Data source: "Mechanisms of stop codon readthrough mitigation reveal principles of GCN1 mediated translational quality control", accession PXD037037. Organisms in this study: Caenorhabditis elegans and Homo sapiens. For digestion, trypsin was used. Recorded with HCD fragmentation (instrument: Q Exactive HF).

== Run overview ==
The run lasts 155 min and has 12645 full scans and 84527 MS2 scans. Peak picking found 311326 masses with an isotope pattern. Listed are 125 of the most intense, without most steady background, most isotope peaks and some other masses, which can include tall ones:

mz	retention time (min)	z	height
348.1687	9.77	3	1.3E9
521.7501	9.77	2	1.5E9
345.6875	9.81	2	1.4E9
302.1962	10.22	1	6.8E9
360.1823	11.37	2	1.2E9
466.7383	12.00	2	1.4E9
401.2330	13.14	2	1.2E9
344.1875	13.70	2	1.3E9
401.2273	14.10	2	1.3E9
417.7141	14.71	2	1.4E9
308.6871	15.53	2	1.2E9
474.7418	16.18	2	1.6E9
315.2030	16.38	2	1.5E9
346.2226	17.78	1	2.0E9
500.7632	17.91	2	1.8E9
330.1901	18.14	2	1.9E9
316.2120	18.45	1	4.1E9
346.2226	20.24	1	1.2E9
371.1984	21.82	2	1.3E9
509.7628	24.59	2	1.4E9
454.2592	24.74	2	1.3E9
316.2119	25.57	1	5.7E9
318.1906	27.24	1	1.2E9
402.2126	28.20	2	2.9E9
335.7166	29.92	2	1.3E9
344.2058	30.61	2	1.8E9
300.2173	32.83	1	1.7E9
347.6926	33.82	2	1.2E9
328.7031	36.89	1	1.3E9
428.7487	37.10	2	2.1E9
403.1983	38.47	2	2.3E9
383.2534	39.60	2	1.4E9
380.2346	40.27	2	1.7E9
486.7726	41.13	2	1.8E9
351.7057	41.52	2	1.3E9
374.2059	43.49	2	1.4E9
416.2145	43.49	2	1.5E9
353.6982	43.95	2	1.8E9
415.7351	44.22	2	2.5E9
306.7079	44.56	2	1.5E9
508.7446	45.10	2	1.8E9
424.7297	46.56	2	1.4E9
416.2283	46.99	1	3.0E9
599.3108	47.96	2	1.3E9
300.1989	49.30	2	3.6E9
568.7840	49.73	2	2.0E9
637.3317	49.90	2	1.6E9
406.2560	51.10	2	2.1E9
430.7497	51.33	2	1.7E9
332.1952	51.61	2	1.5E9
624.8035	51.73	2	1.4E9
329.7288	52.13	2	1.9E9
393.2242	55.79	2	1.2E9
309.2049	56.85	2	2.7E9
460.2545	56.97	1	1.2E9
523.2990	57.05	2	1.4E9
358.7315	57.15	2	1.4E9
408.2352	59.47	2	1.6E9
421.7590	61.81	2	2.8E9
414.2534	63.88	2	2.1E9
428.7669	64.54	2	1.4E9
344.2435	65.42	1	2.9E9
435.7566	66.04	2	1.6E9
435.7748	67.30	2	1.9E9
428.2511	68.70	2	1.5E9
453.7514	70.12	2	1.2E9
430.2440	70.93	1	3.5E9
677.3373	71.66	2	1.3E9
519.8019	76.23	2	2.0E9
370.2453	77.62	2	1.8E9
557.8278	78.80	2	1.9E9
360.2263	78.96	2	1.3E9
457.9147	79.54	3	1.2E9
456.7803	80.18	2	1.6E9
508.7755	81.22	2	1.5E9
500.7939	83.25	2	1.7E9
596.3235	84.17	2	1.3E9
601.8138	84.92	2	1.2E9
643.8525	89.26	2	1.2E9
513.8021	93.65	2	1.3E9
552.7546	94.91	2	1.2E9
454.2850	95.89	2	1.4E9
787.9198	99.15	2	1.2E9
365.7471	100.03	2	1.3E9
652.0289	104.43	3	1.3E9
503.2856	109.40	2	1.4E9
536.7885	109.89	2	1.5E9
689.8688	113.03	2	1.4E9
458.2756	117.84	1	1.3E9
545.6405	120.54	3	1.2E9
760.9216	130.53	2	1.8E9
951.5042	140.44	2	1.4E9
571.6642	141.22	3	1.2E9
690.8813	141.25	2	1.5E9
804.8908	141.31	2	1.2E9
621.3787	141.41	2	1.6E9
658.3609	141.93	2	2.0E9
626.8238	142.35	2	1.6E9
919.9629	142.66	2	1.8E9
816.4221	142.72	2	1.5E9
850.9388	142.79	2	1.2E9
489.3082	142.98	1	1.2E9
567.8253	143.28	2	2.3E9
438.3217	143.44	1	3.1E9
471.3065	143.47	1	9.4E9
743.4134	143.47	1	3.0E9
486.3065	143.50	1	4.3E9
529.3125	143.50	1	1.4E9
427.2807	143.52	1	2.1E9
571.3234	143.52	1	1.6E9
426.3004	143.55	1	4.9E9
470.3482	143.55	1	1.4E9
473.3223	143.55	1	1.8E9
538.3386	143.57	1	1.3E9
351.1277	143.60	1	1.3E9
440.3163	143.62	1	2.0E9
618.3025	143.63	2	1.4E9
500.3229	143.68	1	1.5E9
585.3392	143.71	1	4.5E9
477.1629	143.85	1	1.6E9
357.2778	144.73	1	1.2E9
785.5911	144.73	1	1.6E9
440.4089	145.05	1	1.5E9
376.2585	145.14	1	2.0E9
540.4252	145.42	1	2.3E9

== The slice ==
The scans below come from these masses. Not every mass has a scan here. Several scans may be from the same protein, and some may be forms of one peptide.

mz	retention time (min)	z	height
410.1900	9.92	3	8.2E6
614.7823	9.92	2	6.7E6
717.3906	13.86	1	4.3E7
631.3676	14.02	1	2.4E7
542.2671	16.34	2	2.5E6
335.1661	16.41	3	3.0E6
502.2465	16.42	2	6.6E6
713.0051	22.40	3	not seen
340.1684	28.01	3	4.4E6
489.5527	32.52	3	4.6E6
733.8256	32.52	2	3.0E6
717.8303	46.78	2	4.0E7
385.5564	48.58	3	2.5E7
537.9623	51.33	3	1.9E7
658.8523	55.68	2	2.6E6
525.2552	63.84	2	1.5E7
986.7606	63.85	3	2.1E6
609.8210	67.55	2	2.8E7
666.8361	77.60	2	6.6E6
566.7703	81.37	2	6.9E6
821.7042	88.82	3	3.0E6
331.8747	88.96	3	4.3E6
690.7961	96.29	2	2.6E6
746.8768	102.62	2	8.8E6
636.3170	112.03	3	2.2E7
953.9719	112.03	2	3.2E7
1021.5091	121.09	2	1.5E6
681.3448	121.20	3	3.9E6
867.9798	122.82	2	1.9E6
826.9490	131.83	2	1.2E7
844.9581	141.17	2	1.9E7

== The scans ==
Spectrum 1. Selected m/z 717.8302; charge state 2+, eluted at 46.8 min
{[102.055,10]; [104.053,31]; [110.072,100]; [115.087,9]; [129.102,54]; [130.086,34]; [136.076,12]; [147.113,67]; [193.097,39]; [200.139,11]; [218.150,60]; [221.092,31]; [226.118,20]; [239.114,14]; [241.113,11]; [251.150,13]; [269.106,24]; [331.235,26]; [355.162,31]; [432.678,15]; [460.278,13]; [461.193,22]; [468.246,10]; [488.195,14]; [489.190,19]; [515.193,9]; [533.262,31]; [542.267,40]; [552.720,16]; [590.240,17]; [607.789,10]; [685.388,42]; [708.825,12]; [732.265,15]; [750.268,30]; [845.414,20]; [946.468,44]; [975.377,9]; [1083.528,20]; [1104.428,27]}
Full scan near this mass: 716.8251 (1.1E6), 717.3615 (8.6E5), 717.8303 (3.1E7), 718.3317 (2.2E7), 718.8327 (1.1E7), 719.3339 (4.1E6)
Putative peptide: GYMHTC(+57.02)PQELAK - 0.99
From: Mitochondrial cytochrome c oxidase subunit VIc/VIIs domain-containing protein (cox-6c, O76367)
Fragment annotation: y1 147.11, y2 218.15, y3 331.24, y4 460.28, y6 685.39, y7 845.41, y8 946.47, y9 1083.53, y9^2+ 542.27, y10^2+ 607.79, b2 221.09, b4 489.19, b5 590.24, b6 750.27, b8 975.38, b8^2+ 488.20, b9 1104.43, b9^2+ 552.72, y1-H2O 129.10, y1-NH3 130.09, y2-H2O 200.14, y9-H2O^2+ 533.26, b6-H2O 732.27, a2 193.10, precursor-H2O^2+ 708.83, internal PQ 226.12, internal HT 239.11, internal MH-CO 241.11, internal MH 269.11, internal PQE 355.16, internal PQEL 468.25, internal C(+57.02)PQE 515.19, imm E 102.06, imm M 104.05, imm H 110.07, imm Y 136.08

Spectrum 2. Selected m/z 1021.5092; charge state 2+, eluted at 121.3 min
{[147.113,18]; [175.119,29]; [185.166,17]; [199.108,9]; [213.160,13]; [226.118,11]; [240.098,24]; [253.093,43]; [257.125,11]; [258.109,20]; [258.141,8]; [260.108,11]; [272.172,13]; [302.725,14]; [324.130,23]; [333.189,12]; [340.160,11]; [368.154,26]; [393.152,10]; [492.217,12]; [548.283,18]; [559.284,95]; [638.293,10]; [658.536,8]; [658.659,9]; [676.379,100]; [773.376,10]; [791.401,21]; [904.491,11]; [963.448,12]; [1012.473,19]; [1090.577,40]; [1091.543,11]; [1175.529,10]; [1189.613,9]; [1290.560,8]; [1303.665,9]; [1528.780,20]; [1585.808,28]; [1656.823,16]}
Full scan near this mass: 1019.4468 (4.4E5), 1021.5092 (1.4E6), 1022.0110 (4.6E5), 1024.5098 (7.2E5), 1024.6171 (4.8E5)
Putative peptide: EQQAGPQNVWIDPFERK - 0.99
From: Small integral membrane protein 26 (CELE_T09A5.15, Q7YTK7)
Fragment annotation: y1 147.11, y5 676.38, y6 791.40, y7 904.49, y8 1090.58, y9 1189.61, y10 1303.67, y12 1528.78, y13 1585.81, y14 1656.82, b2 258.11, b2-H2O 240.10, b3-H2O 368.15, internal PQ 226.12, internal QQ 257.13, internal PQN 340.16

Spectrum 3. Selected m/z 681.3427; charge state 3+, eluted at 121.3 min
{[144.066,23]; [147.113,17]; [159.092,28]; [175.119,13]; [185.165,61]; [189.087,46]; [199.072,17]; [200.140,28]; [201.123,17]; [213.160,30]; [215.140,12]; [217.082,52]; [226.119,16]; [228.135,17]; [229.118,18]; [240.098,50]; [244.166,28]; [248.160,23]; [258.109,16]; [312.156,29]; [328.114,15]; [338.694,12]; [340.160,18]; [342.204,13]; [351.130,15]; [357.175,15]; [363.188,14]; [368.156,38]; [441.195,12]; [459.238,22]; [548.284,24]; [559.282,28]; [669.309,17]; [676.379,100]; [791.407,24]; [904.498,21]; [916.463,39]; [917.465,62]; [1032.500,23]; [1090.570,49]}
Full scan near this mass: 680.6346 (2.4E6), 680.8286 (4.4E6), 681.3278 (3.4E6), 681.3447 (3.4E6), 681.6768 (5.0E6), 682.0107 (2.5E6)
Same neutral mass as scan 2, in a different charge state and at about the same time. Recurring here: scan 2's b2, y1, y5, y6, y7 and y8.
Putative peptide: EQQAGPQNVWIDPFERK - 0.90
From: Small integral membrane protein 26 (CELE_T09A5.15, Q7YTK7)
Fragment annotation: y1 147.11, y5 676.38, y5^2+ 338.69, y6 791.41, y7 904.50, y8 1090.57, b2 258.11, b2-H2O 240.10, b3-H2O 368.16, internal AGP 226.12, internal PQN 340.16, imm W 159.09

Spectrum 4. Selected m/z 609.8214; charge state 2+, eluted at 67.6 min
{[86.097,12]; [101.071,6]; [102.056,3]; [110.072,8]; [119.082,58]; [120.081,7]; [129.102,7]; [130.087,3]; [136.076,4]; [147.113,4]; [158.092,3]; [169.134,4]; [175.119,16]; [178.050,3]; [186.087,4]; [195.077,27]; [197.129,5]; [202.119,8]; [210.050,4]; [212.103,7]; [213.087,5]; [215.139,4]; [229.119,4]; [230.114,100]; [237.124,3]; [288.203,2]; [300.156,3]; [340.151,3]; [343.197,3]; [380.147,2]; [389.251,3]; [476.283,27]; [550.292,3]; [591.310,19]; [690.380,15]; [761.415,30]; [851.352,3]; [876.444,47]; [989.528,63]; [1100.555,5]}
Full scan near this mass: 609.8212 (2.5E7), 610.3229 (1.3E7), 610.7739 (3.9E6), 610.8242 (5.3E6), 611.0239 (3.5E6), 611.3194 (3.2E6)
Putative peptide: TQIDAVDSTIR - 0.99
From: Transmembrane GTPase fzo-1 (fzo-1, Q23424)
Fragment annotation: y1 175.12, y2 288.20, y3 389.25, y4 476.28, y5 591.31, y6 690.38, y7 761.42, y8 876.44, y9 989.53, b2 230.11, b3 343.20, y1-NH3 158.09, y10-NH3 1100.56, y10-H2O^2+ 550.29, b2-H2O 212.10, b2-NH3 213.09, a2 202.12, internal TI-H2O 197.13, internal TI 215.14, internal ID 229.12, internal IDA 300.16, imm L/I 86.10, imm Q 101.07

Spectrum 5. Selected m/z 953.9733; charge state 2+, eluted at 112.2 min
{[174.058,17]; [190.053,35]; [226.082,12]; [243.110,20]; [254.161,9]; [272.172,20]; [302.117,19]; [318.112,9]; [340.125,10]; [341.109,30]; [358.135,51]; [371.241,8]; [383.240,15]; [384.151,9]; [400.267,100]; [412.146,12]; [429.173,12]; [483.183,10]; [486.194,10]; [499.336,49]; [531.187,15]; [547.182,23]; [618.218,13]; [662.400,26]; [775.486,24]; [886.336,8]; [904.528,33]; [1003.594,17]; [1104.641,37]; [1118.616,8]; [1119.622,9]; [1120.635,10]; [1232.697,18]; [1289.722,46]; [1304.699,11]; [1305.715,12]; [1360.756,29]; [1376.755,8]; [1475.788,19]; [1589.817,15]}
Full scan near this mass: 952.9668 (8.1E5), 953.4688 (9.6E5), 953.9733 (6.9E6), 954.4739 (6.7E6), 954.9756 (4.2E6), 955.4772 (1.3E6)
Putative peptide: (+42.01)-M(+15.99)QNDAGQTVELYVPRK - 0.99
From: Small ribosomal subunit protein eS21 (rps-21, P49197)
Fragment annotation: y3 400.27, y4 499.34, y5 662.40, y6 775.49, y7 904.53, y8 1003.59, y9 1104.64, y10 1232.70, y11 1289.72, y12 1360.76, y13 1475.79, y14 1589.82, b1 190.05, b2 318.11, b4 547.18, b5 618.22, y3-NH3 383.24, b4-CH4SO 483.18, b8-H2O 886.34, internal QN 243.11, internal PR 254.16, internal QND 358.14, internal QNDA 429.17

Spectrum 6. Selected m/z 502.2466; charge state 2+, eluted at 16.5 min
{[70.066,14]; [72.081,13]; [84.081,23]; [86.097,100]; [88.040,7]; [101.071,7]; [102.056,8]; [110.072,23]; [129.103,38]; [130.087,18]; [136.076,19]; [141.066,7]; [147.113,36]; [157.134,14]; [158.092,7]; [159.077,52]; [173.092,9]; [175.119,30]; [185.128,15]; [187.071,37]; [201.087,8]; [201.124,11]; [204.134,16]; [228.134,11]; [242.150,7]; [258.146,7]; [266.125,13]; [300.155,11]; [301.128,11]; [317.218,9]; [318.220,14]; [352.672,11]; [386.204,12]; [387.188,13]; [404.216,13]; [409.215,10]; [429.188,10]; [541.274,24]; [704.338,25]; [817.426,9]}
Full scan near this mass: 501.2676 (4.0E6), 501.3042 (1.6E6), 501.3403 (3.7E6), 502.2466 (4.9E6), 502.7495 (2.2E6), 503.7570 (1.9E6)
Putative peptide: DALYHQEK - 0.99
From: Brix domain-containing protein (lpd-6, O44991)
Fragment annotation: y1 147.11, y3 404.22, y4 541.27, y5 704.34, y5^2+ 352.67, y6 817.43, y6^2+ 409.22, b2 187.07, b3 300.16, y1-H2O 129.10, y1-NH3 130.09, y2-H2O 258.15, y3-H2O 386.20, y3-NH3 387.19, a1 88.04, a2 159.08, internal AL-CO 157.13, internal AL 185.13, internal HQ 266.13, internal YH 301.13, internal YHQ 429.19, imm K-NH3 84.08, imm L/I 86.10, imm Q 101.07, imm E 102.06, imm H 110.07, imm Y 136.08

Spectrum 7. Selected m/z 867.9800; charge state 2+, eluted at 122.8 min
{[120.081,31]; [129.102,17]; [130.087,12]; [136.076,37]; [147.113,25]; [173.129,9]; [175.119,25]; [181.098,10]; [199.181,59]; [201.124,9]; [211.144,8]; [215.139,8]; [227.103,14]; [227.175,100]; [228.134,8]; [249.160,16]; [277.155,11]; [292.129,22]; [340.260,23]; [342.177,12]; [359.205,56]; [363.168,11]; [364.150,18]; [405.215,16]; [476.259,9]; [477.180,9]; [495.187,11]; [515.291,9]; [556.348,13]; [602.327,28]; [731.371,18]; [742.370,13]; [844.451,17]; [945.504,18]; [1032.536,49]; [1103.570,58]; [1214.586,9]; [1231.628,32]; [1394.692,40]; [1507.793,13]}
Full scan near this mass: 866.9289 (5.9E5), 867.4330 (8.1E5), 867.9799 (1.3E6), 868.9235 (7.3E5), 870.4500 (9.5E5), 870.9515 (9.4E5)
Putative peptide: SIGFIGHYLDQSRLK with an M+1 precursor - 0.25 / LLLTAQQM(+15.99)LQDSKTK with an M+1 precursor - 0.10
The evidence is split between these peptides.
From: Probable ATP-citrate synthase (acly-1, P53585), if the peptide is right
Fragment annotation under the best match: y1 147.11, b2 201.12, b4 405.22, b10 1103.57, b11 1231.63, y1-H2O 129.10, y1-NH3 130.09, b11-NH3 1214.59, a2 173.13, imm F 120.08, imm Y 136.08

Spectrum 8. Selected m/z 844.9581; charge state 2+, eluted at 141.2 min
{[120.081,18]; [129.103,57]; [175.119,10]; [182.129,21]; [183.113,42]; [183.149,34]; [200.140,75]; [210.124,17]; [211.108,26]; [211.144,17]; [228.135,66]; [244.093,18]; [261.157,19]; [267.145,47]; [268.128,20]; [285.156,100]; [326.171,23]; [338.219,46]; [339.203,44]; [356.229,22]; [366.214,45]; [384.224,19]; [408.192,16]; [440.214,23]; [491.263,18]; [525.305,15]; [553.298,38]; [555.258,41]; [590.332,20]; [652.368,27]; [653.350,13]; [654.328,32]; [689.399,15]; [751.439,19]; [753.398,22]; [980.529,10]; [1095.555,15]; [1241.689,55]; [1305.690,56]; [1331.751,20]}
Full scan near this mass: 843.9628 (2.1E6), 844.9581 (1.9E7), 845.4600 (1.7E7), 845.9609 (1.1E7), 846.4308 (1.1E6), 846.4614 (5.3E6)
Putative peptide: QVGVPLDNIVVFM(+15.99)NK - 0.99
From: Elongation factor Tu, mitochondrial (tufm-1, G5ECM6)
Fragment annotation: y2 261.16, y3 408.19, y4 555.26, y5 654.33, y6 753.40, y8 980.53, y9 1095.56, y11 1305.69, y11^2+ 653.35, b2 228.14, b3 285.16, b4 384.22, y1-H2O 129.10, y4-CH4SO 491.26, y5-CH4SO 590.33, y6-CH4SO 689.40, y11-CH4SO 1241.69, b2-H2O 210.12, b2-NH3 211.11, b3-H2O 267.15, b3-NH3 268.13, b4-H2O 366.21, a2 200.14, a4 356.23, internal PL-CO 183.15, internal PL 211.14, internal PLD 326.17, internal PLDN 440.21, internal PLDNI 553.30, internal PLDNIV 652.37, imm F 120.08

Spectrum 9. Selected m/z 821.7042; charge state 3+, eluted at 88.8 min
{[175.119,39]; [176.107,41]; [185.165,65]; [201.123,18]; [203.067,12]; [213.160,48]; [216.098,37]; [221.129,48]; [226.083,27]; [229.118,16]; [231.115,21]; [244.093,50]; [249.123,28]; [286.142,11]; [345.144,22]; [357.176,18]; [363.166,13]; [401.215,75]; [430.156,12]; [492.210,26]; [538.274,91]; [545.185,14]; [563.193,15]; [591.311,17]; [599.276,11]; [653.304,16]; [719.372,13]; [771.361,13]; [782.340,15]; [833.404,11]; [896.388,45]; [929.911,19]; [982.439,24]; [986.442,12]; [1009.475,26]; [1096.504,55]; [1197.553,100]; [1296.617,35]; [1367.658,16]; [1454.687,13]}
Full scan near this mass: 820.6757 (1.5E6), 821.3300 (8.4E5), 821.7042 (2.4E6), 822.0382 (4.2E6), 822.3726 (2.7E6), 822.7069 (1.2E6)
Putative peptide: FTNELDSDSSAVTSLNEDHPER - 0.99
From: Innexin-2 (inx-2, Q9U3K5)
Fragment annotation: y1 175.12, y3 401.22, y4 538.27, y5 653.30, y6 782.34, y7 896.39, y8 1009.48, y9 1096.50, y10 1197.55, y10^2+ 599.28, y11 1296.62, y12 1367.66, y13 1454.69, y14^2+ 771.36, y17^2+ 929.91, y18^2+ 986.44, b2 249.12, b3 363.17, b4 492.21, b2-H2O 231.12, a2 221.13, internal VT 201.12, internal DS 203.07, internal TN 216.10, internal NE-H2O 226.08, internal LD 229.12, internal NE 244.09, internal NEL 357.18

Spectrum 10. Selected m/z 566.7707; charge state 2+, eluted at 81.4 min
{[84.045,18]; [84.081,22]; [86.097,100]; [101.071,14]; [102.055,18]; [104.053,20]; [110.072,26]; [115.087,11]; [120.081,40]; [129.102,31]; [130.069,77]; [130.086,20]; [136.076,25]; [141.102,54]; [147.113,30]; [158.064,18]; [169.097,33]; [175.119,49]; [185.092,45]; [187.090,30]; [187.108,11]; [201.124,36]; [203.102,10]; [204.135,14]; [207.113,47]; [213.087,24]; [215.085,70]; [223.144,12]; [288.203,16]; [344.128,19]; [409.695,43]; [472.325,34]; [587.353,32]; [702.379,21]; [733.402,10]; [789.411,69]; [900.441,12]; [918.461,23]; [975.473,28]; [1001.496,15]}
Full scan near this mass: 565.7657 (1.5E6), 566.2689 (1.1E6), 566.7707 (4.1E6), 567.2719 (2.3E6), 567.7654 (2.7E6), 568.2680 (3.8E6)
Putative peptide: (+26.02)-MGESDDAILR - 0.85
From: Small ribosomal subunit protein eS21 (rps-21, P49197)
Fragment annotation: y1 175.12, y2 288.20, y4 472.33, y5 587.35, y6 702.38, y7 789.41, y8 918.46, y9 975.47, b1 158.06, b2 215.09, b3 344.13, y8-H2O 900.44, a1 130.07, a2 187.09, imm E-H2O 84.05, imm L/I 86.10, imm E 102.06, imm M 104.05

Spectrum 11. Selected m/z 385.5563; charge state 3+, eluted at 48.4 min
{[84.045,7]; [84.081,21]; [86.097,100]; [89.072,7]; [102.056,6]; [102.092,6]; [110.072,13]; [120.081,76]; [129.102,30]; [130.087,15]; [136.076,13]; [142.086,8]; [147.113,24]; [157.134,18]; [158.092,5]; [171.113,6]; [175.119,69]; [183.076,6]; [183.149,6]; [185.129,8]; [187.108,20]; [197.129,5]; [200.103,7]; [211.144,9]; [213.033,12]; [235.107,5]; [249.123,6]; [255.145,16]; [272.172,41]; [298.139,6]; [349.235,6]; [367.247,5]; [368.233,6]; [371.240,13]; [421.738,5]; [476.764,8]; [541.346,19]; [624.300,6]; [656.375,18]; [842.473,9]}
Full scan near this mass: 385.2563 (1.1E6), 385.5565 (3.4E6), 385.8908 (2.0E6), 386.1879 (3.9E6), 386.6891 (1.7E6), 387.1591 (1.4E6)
Putative peptide: LAQK(+58.01)DGLVPR - 0.75
From: Small ribosomal subunit protein eS21 (rps-21, P49197), if the peptide is right
Fragment annotation: y1 175.12, y2 272.17, y3 371.24, y5 541.35, y6 656.38, y7 842.47, y7^2+ 421.74, b2 185.13, y1-NH3 158.09, y2-NH3 255.15, y8-H2O^2+ 476.76, a2 157.13, internal GL 171.11, internal VP 197.13, internal AQ 200.10, imm Q-NH3 84.05, imm L/I 86.10

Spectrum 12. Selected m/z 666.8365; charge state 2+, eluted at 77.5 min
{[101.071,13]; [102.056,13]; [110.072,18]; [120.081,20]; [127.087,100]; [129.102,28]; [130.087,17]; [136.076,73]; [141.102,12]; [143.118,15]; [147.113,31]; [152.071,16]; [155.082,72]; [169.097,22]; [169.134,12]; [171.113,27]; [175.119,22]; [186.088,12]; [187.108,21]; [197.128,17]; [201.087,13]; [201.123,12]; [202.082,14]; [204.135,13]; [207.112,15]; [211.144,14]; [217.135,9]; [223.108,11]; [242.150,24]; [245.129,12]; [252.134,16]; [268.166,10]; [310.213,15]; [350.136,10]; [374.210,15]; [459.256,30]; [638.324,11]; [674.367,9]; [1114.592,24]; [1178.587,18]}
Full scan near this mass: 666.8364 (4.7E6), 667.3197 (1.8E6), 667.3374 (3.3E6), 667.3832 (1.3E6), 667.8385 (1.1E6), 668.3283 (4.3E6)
Putative peptide: GPPFM(+15.99)ITNPNTK - 0.90
From: Probable dolichyl-diphosphooligosaccharide--protein glycosyltransferase subunit 3 (ZK686.3, P34669)
Fragment annotation: y1 147.11, y4 459.26, y10 1178.59, y11^2+ 638.32, b2 155.08, b3 252.13, y1-H2O 129.10, y1-NH3 130.09, y10-CH4SO 1114.59, a2 127.09, imm F 120.08

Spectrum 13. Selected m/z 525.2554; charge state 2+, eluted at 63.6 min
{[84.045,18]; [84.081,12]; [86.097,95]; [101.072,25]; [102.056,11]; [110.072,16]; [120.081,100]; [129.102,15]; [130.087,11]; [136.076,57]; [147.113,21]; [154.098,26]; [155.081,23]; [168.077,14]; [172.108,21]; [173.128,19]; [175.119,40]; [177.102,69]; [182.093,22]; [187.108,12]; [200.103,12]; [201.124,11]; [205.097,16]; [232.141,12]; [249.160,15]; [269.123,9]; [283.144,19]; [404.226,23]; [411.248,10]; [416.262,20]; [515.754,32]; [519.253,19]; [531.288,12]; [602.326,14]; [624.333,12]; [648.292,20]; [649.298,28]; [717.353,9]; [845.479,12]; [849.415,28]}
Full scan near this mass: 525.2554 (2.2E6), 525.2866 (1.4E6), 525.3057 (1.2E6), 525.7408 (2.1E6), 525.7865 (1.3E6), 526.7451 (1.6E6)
Putative peptide: QGFDADAIGR - 0.99
From: Probable dolichyl-diphosphooligosaccharide--protein glycosyltransferase subunit 3 (ZK686.3, P34669)
Fragment annotation: y1 175.12, y2 232.14, y4 416.26, y5 531.29, y6 602.33, y7 717.35, b2-H2O 168.08, a1 101.07, imm Q-NH3 84.05, imm L/I 86.10, imm F 120.08

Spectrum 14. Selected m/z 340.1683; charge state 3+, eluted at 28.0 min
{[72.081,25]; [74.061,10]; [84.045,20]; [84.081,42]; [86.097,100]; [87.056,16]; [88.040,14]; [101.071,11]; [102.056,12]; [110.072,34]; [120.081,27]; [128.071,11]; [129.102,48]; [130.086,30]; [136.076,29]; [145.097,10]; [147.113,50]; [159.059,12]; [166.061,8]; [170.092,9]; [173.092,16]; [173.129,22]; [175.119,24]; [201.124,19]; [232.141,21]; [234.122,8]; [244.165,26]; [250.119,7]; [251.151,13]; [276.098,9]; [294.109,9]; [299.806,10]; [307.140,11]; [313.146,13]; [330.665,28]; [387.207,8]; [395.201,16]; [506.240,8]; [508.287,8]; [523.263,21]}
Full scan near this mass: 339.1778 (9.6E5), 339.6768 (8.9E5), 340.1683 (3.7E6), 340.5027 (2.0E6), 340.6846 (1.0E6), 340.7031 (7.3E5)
Putative peptide: NMLHQYGR - 0.99
From: Mitochondrial cytochrome c oxidase subunit VIc/VIIs domain-containing protein (cox-6c, O76367)
Fragment annotation: y1 175.12, y2 232.14, y3 395.20, y4 523.26, y5^2+ 330.67, y6^2+ 387.21, y4-NH3 506.24, a1 87.06, imm Q-NH3 84.05, imm L/I 86.10, imm Q 101.07, imm H 110.07, imm Y 136.08

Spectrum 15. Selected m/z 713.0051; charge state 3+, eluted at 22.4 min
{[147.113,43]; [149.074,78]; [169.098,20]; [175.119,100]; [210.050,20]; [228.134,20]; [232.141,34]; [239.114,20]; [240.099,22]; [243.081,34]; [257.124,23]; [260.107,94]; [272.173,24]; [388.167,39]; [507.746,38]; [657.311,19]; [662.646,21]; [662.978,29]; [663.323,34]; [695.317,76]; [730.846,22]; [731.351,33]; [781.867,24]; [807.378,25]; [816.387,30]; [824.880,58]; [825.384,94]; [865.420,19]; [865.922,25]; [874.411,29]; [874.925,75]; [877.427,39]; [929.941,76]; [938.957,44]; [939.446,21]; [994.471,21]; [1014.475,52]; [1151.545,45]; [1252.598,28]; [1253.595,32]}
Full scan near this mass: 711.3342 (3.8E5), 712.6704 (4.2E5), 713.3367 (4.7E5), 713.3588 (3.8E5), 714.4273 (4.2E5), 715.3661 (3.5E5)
Putative peptide: MQQVSTAHTHHC(+57.02)ETQAIR with an M+2 precursor - 0.99
From: Transmembrane GTPase fzo-1 (fzo-1, Q23424)
Fragment annotation: y1 175.12, y7 877.43, y8 1014.48, y8^2+ 507.75, y9 1151.55, y10 1252.60, y11^2+ 695.32, y12^2+ 730.85, y14^2+ 824.88, y15^2+ 874.41, b2 260.11, b3 388.17, y14-NH3^2+ 816.39, y15-H2O^2+ 865.42, y15-NH3^2+ 865.92, y16-NH3^2+ 929.94, b2-NH3 243.08, b6-H2O 657.31, internal QV 228.13, internal HT 239.11, internal QQ 257.12, y12^2+ M+1 731.35, y14^2+ M+1 825.38, y10 M+1 1253.60

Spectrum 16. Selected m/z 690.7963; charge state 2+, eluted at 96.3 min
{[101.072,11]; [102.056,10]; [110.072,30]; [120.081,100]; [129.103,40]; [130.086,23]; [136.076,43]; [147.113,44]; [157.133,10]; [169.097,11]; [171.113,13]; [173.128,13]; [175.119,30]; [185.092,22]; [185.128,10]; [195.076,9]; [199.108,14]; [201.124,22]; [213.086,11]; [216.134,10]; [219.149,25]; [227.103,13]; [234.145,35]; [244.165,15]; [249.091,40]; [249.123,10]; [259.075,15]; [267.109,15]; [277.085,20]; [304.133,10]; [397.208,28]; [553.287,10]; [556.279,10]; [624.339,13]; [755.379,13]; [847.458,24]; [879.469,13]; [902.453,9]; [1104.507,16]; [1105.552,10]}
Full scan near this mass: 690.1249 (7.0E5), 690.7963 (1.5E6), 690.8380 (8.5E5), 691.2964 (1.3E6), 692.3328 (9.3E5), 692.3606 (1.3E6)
Putative peptide: M(+15.99)ESDFMNLYSK - 0.99
From: Phospholipase A2 (CELE_F35C11.5, Q20022)
Fragment annotation: y1 147.11, y2 234.15, y3 397.21, y5 624.34, y6 755.38, y7 902.45, y9 1104.51, b2 277.09, y1-H2O 129.10, y1-NH3 130.09, y2-H2O 216.13, b2-CH4SO 213.09, b2-H2O 259.08, a2 249.09, imm E 102.06, imm F 120.08, imm Y 136.08

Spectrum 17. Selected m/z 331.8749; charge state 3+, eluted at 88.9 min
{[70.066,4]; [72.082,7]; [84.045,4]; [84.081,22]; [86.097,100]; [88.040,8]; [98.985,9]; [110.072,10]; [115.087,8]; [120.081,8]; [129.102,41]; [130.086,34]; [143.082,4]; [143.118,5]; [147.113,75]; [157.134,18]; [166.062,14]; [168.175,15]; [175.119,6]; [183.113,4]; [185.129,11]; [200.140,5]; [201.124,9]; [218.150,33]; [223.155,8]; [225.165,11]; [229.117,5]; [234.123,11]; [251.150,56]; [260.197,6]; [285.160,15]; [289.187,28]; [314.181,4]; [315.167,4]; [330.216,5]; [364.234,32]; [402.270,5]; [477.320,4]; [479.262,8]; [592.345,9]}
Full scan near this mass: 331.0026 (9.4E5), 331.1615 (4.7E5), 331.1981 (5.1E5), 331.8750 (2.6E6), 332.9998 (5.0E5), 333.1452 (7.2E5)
Putative peptide: IHILDLAAK - 0.99
From: a variant or close relative of Probable ATP-citrate synthase (acly-1, P53585)
Fragment annotation: y1 147.11, y2 218.15, y3 289.19, y4 402.27, b2 251.15, b3 364.23, b4 477.32, b5 592.35, y1-H2O 129.10, y1-NH3 130.09, y2-H2O 200.14, y2-NH3 201.12, a2 223.16, internal AA-CO 115.09, internal AA 143.08, internal LA-CO 157.13, internal LA 185.13, internal LD 229.12, internal HILD 479.26, imm K-NH3 84.08, imm L/I 86.10, imm D 88.04, imm H 110.07

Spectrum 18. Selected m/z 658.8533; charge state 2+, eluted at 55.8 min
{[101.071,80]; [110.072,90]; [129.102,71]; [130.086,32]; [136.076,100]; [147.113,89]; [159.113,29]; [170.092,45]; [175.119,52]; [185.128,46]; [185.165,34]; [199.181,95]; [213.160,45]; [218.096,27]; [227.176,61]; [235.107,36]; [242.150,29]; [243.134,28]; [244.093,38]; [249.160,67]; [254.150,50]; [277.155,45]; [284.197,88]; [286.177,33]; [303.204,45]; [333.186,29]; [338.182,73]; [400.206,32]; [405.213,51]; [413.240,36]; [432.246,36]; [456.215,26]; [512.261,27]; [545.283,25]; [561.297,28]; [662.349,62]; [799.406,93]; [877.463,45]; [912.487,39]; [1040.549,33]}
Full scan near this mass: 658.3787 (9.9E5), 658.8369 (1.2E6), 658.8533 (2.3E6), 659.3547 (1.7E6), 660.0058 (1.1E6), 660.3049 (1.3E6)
Putative peptide: YLQIHTVESAR - 0.99
From: Phospholipase A2 (CELE_F35C11.5, Q20022)
Fragment annotation: y1 175.12, y3 333.19, y5 561.30, y6 662.35, y7 799.41, y7^2+ 400.21, y8 912.49, y9 1040.55, b2 277.16, b3 405.21, y9-NH3^2+ 512.26, a2 249.16, internal HTV 338.18, imm Q 101.07, imm H 110.07, imm Y 136.08

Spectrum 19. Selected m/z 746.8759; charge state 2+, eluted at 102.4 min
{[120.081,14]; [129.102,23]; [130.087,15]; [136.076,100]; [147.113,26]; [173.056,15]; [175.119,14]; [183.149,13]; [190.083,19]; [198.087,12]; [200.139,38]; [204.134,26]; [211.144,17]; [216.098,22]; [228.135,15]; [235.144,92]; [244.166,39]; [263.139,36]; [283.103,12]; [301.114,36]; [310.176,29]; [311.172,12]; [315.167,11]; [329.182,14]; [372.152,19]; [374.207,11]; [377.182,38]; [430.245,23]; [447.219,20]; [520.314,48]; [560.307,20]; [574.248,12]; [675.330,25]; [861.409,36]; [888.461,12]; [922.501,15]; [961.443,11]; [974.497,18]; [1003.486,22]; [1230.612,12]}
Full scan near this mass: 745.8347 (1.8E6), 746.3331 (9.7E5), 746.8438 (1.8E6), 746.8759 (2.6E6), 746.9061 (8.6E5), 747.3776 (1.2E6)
Putative peptide: YVNIDTSGNVWPK - 0.99
From: Carboxypeptidase (ctsa-2, Q94269)
Fragment annotation: y1 147.11, y2 244.17, y3 430.25, y8 888.46, y9 1003.49, y11 1230.61, b2 263.14, b3 377.18, y1-H2O 129.10, y1-NH3 130.09, a2 235.14, internal NI-CO 200.14, internal NI 228.14, imm Y 136.08
Probably mixed in: DGQAM(+15.99)LWDLNEGK, 2+, precursor 746.84. Ions: b2 173.06, y2 204.13, b3 301.11, b4 372.15, y4 447.22, y5 560.31, y6 675.33, y7 861.41, y8 974.50

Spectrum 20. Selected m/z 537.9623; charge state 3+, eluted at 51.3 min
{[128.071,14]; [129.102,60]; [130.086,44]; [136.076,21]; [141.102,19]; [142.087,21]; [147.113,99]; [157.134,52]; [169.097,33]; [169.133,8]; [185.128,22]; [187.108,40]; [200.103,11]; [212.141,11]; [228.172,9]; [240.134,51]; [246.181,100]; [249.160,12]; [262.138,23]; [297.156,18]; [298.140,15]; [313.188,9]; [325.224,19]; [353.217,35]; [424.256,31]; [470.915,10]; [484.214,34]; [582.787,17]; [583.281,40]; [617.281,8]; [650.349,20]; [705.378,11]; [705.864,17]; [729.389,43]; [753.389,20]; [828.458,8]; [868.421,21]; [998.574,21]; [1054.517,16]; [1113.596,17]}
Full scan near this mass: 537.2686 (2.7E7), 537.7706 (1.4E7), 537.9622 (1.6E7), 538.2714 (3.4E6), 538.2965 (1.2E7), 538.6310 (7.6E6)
Putative peptide: LAQK(+58.01)DGLVPRDDVK - 0.75
From: Small ribosomal subunit protein eS21 (rps-21, P49197), if the peptide is right
Fragment annotation: y1 147.11, y2 246.18, y6 729.39, y7 828.46, y10 1113.60, y11^2+ 650.35, b2 185.13, b3 313.19, y1-H2O 129.10, y1-NH3 130.09, y2-H2O 228.17, y12-H2O^2+ 705.38, y12-NH3^2+ 705.86, a2 157.13, internal AQ 200.10, internal PRDD 484.21, internal PRDDV 583.28

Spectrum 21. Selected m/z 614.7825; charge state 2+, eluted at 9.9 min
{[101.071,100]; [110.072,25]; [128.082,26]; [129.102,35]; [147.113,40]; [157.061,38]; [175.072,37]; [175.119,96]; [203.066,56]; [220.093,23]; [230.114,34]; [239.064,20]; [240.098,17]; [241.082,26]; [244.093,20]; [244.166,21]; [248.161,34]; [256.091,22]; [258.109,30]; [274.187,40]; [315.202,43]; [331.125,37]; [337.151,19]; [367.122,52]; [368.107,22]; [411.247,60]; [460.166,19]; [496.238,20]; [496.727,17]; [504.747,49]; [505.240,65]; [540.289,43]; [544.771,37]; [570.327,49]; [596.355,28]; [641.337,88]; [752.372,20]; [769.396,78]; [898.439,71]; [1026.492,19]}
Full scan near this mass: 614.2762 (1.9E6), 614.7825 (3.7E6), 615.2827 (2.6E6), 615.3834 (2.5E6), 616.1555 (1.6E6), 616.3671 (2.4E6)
Putative peptide: SDQEQTEHVR - 0.99
From: Mitochondrial Ribosomal Protein, Small (mrps-22, Q9U3Q0)
Fragment annotation: y1 175.12, y2 274.19, y3 411.25, y4 540.29, y5 641.34, y6 769.40, y7 898.44, y8 1026.49, b2 203.07, b3 331.13, b4 460.17, y6-NH3 752.37, y8-H2O^2+ 504.75, y8-NH3^2+ 505.24, a2 175.07, internal QT 230.11, internal QE-H2O 240.10, internal DQ 244.09, internal QE 258.11, imm Q 101.07, imm H 110.07

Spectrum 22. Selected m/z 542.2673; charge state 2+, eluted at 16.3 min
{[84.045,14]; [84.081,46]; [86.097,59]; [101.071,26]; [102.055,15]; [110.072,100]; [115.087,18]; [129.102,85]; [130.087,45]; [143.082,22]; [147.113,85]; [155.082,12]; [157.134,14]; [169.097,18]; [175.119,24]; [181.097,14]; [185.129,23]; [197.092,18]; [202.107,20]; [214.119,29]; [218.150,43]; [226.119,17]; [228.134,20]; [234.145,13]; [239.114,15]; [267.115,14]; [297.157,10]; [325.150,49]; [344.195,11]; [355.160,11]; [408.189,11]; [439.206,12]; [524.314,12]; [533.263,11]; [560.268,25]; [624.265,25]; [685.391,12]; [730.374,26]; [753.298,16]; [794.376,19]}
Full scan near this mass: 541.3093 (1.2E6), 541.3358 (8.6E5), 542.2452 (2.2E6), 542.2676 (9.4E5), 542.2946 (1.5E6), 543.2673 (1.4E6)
Compared with scan 1, the neutral mass is about 351.13 Da lighter. Recurring here: scan 1's y1, y2 and y6. Shifted by that mass: scan 1's b5 to 239.11 (b2 here), b9 to 753.30 (b6 here).
Putative peptide: HTC(+57.02)PQELAK - 0.99
From: Mitochondrial cytochrome c oxidase subunit VIc/VIIs domain-containing protein (cox-6c, O76367)
Fragment annotation: y1 147.11, y2 218.15, y6 685.39, b2 239.11, b6 753.30, y1-H2O 129.10, y1-NH3 130.09, precursor-H2O^2+ 533.26, internal PQE 355.16, imm E-H2O 84.05, imm K-NH3 84.08, imm L/I 86.10, imm Q 101.07, imm E 102.06, imm H 110.07

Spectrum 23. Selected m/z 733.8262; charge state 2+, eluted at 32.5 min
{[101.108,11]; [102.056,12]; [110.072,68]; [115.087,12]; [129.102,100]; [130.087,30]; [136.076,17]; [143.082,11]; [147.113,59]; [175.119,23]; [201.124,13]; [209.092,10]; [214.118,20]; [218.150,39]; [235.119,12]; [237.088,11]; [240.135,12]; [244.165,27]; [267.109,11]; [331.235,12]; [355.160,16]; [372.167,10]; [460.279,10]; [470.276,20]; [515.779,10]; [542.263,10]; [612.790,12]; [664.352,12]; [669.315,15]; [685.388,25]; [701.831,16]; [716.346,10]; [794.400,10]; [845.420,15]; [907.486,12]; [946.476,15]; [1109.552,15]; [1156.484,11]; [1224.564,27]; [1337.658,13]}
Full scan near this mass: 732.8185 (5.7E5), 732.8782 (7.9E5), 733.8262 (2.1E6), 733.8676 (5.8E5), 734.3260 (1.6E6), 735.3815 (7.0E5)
Relative to scan 1, this peptide measures about 31.99 Da heavier. Recurring here: that scan's y1, y2, y3, y4, y6, y7, y8 and y9^2+.
Putative peptide: GYM(+31.99)HTC(+57.02)PQELAK - 0.85
From: Mitochondrial cytochrome c oxidase subunit VIc/VIIs domain-containing protein (cox-6c, O76367)
Fragment annotation: y1 147.11, y2 218.15, y3 331.24, y4 460.28, y6 685.39, y7 845.42, y8 946.48, y9^2+ 542.26, y1-H2O 129.10, y1-NH3 130.09, y2-NH3 201.12, internal PQE 355.16, imm K 101.11, imm E 102.06, imm H 110.07, imm Y 136.08

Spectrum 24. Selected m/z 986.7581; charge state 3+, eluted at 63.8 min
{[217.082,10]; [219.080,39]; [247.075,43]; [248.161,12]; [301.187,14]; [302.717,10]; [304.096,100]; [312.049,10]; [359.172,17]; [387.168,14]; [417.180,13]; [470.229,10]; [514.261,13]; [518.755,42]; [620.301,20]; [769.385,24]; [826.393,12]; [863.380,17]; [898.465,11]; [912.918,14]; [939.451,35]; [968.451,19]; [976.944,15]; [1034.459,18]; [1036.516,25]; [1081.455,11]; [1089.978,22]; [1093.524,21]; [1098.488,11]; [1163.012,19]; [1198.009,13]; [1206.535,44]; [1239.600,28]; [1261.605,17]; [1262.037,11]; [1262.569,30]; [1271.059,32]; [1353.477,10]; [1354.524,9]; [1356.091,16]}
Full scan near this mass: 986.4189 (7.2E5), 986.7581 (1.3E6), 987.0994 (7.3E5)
Putative peptide: DMGLESEQDQVNNEEPEDREVHETK with an M+1 precursor - 0.90
From: Protein CDV3 homolog (CELE_F42A10.5, Q20310)
Fragment annotation: y2 248.16, y4 514.26, y7 898.47, y10 1239.60, y10^2+ 620.30, y14^2+ 863.38, y15^2+ 912.92, y16^2+ 976.94, y17^2+ 1034.46, y18^2+ 1098.49, y19^2+ 1163.01, y20^2+ 1206.54, y21^2+ 1271.06, y23^2+ 1356.09, b2 247.08, b3 304.10, b4 417.18, y16-NH3^2+ 968.45, y18-NH3^2+ 1089.98, y20-NH3^2+ 1198.01, y21-H2O^2+ 1262.04, a2 219.08, internal ES 217.08

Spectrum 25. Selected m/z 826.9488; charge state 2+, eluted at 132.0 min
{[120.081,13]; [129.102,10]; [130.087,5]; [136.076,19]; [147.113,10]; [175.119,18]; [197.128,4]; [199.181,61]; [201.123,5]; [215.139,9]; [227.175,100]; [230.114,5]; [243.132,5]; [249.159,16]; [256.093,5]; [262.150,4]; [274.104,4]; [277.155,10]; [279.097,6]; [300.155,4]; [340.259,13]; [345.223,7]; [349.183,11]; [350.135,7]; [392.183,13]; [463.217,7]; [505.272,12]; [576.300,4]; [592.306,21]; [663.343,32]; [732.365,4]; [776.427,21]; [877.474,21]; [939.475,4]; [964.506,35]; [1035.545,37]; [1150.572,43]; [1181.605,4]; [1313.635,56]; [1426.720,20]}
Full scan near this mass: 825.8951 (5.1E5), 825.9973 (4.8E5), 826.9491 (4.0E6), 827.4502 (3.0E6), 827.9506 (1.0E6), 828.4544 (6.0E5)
Putative peptide: SLPVHNKTSGEVLGSK - 0.15 / LSLYGKQSDELRSR with an M+1 precursor - 0.15
The evidence is split between these peptides.
From: Spermatogenesis-associated protein 31D1 (SPATA31D1, Q6ZQQ2, Homo sapiens), if the peptide is right
Fragment annotation under the best match: y1 147.11, b2 201.12, b7 776.43, b8 877.47, b9 964.51, b11 1150.57, y1-NH3 130.09

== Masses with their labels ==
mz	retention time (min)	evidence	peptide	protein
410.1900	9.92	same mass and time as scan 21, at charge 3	SDQEQTEHVR	mrps-22
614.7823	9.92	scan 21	SDQEQTEHVR	mrps-22
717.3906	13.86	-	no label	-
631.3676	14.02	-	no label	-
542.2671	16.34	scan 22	HTC(+57.02)PQELAK	cox-6c
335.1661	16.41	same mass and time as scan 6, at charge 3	DALYHQEK	lpd-6
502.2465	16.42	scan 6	DALYHQEK	lpd-6
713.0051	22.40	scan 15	MQQVSTAHTHHC(+57.02)ETQAIR with an M+2 precursor	fzo-1
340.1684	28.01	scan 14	NMLHQYGR	cox-6c
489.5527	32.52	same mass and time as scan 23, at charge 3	GYM(+31.99)HTC(+57.02)PQELAK	cox-6c
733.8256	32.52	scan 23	GYM(+31.99)HTC(+57.02)PQELAK	cox-6c
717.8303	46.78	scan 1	GYMHTC(+57.02)PQELAK	cox-6c
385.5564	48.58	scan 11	LAQK(+58.01)DGLVPR (uncertain)	rps-21, if the peptide is right
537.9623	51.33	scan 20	LAQK(+58.01)DGLVPRDDVK (uncertain)	rps-21, if the peptide is right
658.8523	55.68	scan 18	YLQIHTVESAR	Phospholipase A2 (Q20022)
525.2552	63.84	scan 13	QGFDADAIGR	ZK686.3
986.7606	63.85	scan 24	DMGLESEQDQVNNEEPEDREVHETK with an M+1 precursor	Protein CDV3 homolog (Q20310)
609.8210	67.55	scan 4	TQIDAVDSTIR	fzo-1
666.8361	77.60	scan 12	GPPFM(+15.99)ITNPNTK	ZK686.3
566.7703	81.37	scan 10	(+26.02)-MGESDDAILR	rps-21
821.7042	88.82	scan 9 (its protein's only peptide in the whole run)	FTNELDSDSSAVTSLNEDHPER	inx-2 (rests on one peptide)
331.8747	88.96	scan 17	IHILDLAAK	a variant or close relative of acly-1
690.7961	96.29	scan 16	M(+15.99)ESDFMNLYSK	Phospholipase A2 (Q20022)
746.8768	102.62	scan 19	YVNIDTSGNVWPK	ctsa-2
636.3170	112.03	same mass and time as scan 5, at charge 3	(+42.01)-M(+15.99)QNDAGQTVELYVPRK	rps-21
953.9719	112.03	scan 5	(+42.01)-M(+15.99)QNDAGQTVELYVPRK	rps-21
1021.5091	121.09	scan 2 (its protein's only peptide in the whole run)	EQQAGPQNVWIDPFERK	Small integral membrane protein 26 (Q7YTK7) (rests on one peptide)
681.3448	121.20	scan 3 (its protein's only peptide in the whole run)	EQQAGPQNVWIDPFERK	Small integral membrane protein 26 (Q7YTK7) (rests on one peptide)
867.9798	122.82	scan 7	SIGFIGHYLDQSRLK with an M+1 precursor (only a guess)	acly-1, if the peptide is right
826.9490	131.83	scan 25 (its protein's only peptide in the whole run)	SLPVHNKTSGEVLGSK (only a guess)	SPATA31D1, if the peptide is right (rests on one peptide)
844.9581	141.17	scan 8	QVGVPLDNIVVFM(+15.99)NK	tufm-1

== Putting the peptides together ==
- Scans 1, 14, 22 and 23: 3 peptides of Mitochondrial cytochrome c oxidase subunit VIc/VIIs domain-containing protein (cox-6c, O76367). These scans cover residues 9-16 and 67-78 of its 90 residues.
- Scans 4 and 15: 2 peptides of Transmembrane GTPase fzo-1 (fzo-1, Q23424). These scans cover residues 686-703 and 732-742 of its 774 residues.
- Scans 5 and 10: 2 peptides of Small ribosomal subunit protein eS21 (rps-21, P49197). These scans cover residues 1-16 and 63-72 of its 88 residues. Scans 11 and 20 may belong here too.
- Scans 12 and 13: 2 peptides of Probable dolichyl-diphosphooligosaccharide--protein glycosyltransferase subunit 3 (ZK686.3, P34669). These scans cover residues 148-157 and 230-241 of its 340 residues.
- Scans 16 and 18: 2 peptides of Phospholipase A2 (CELE_F35C11.5, Q20022). These scans cover residues 162-172 and 285-295 of its 305 residues.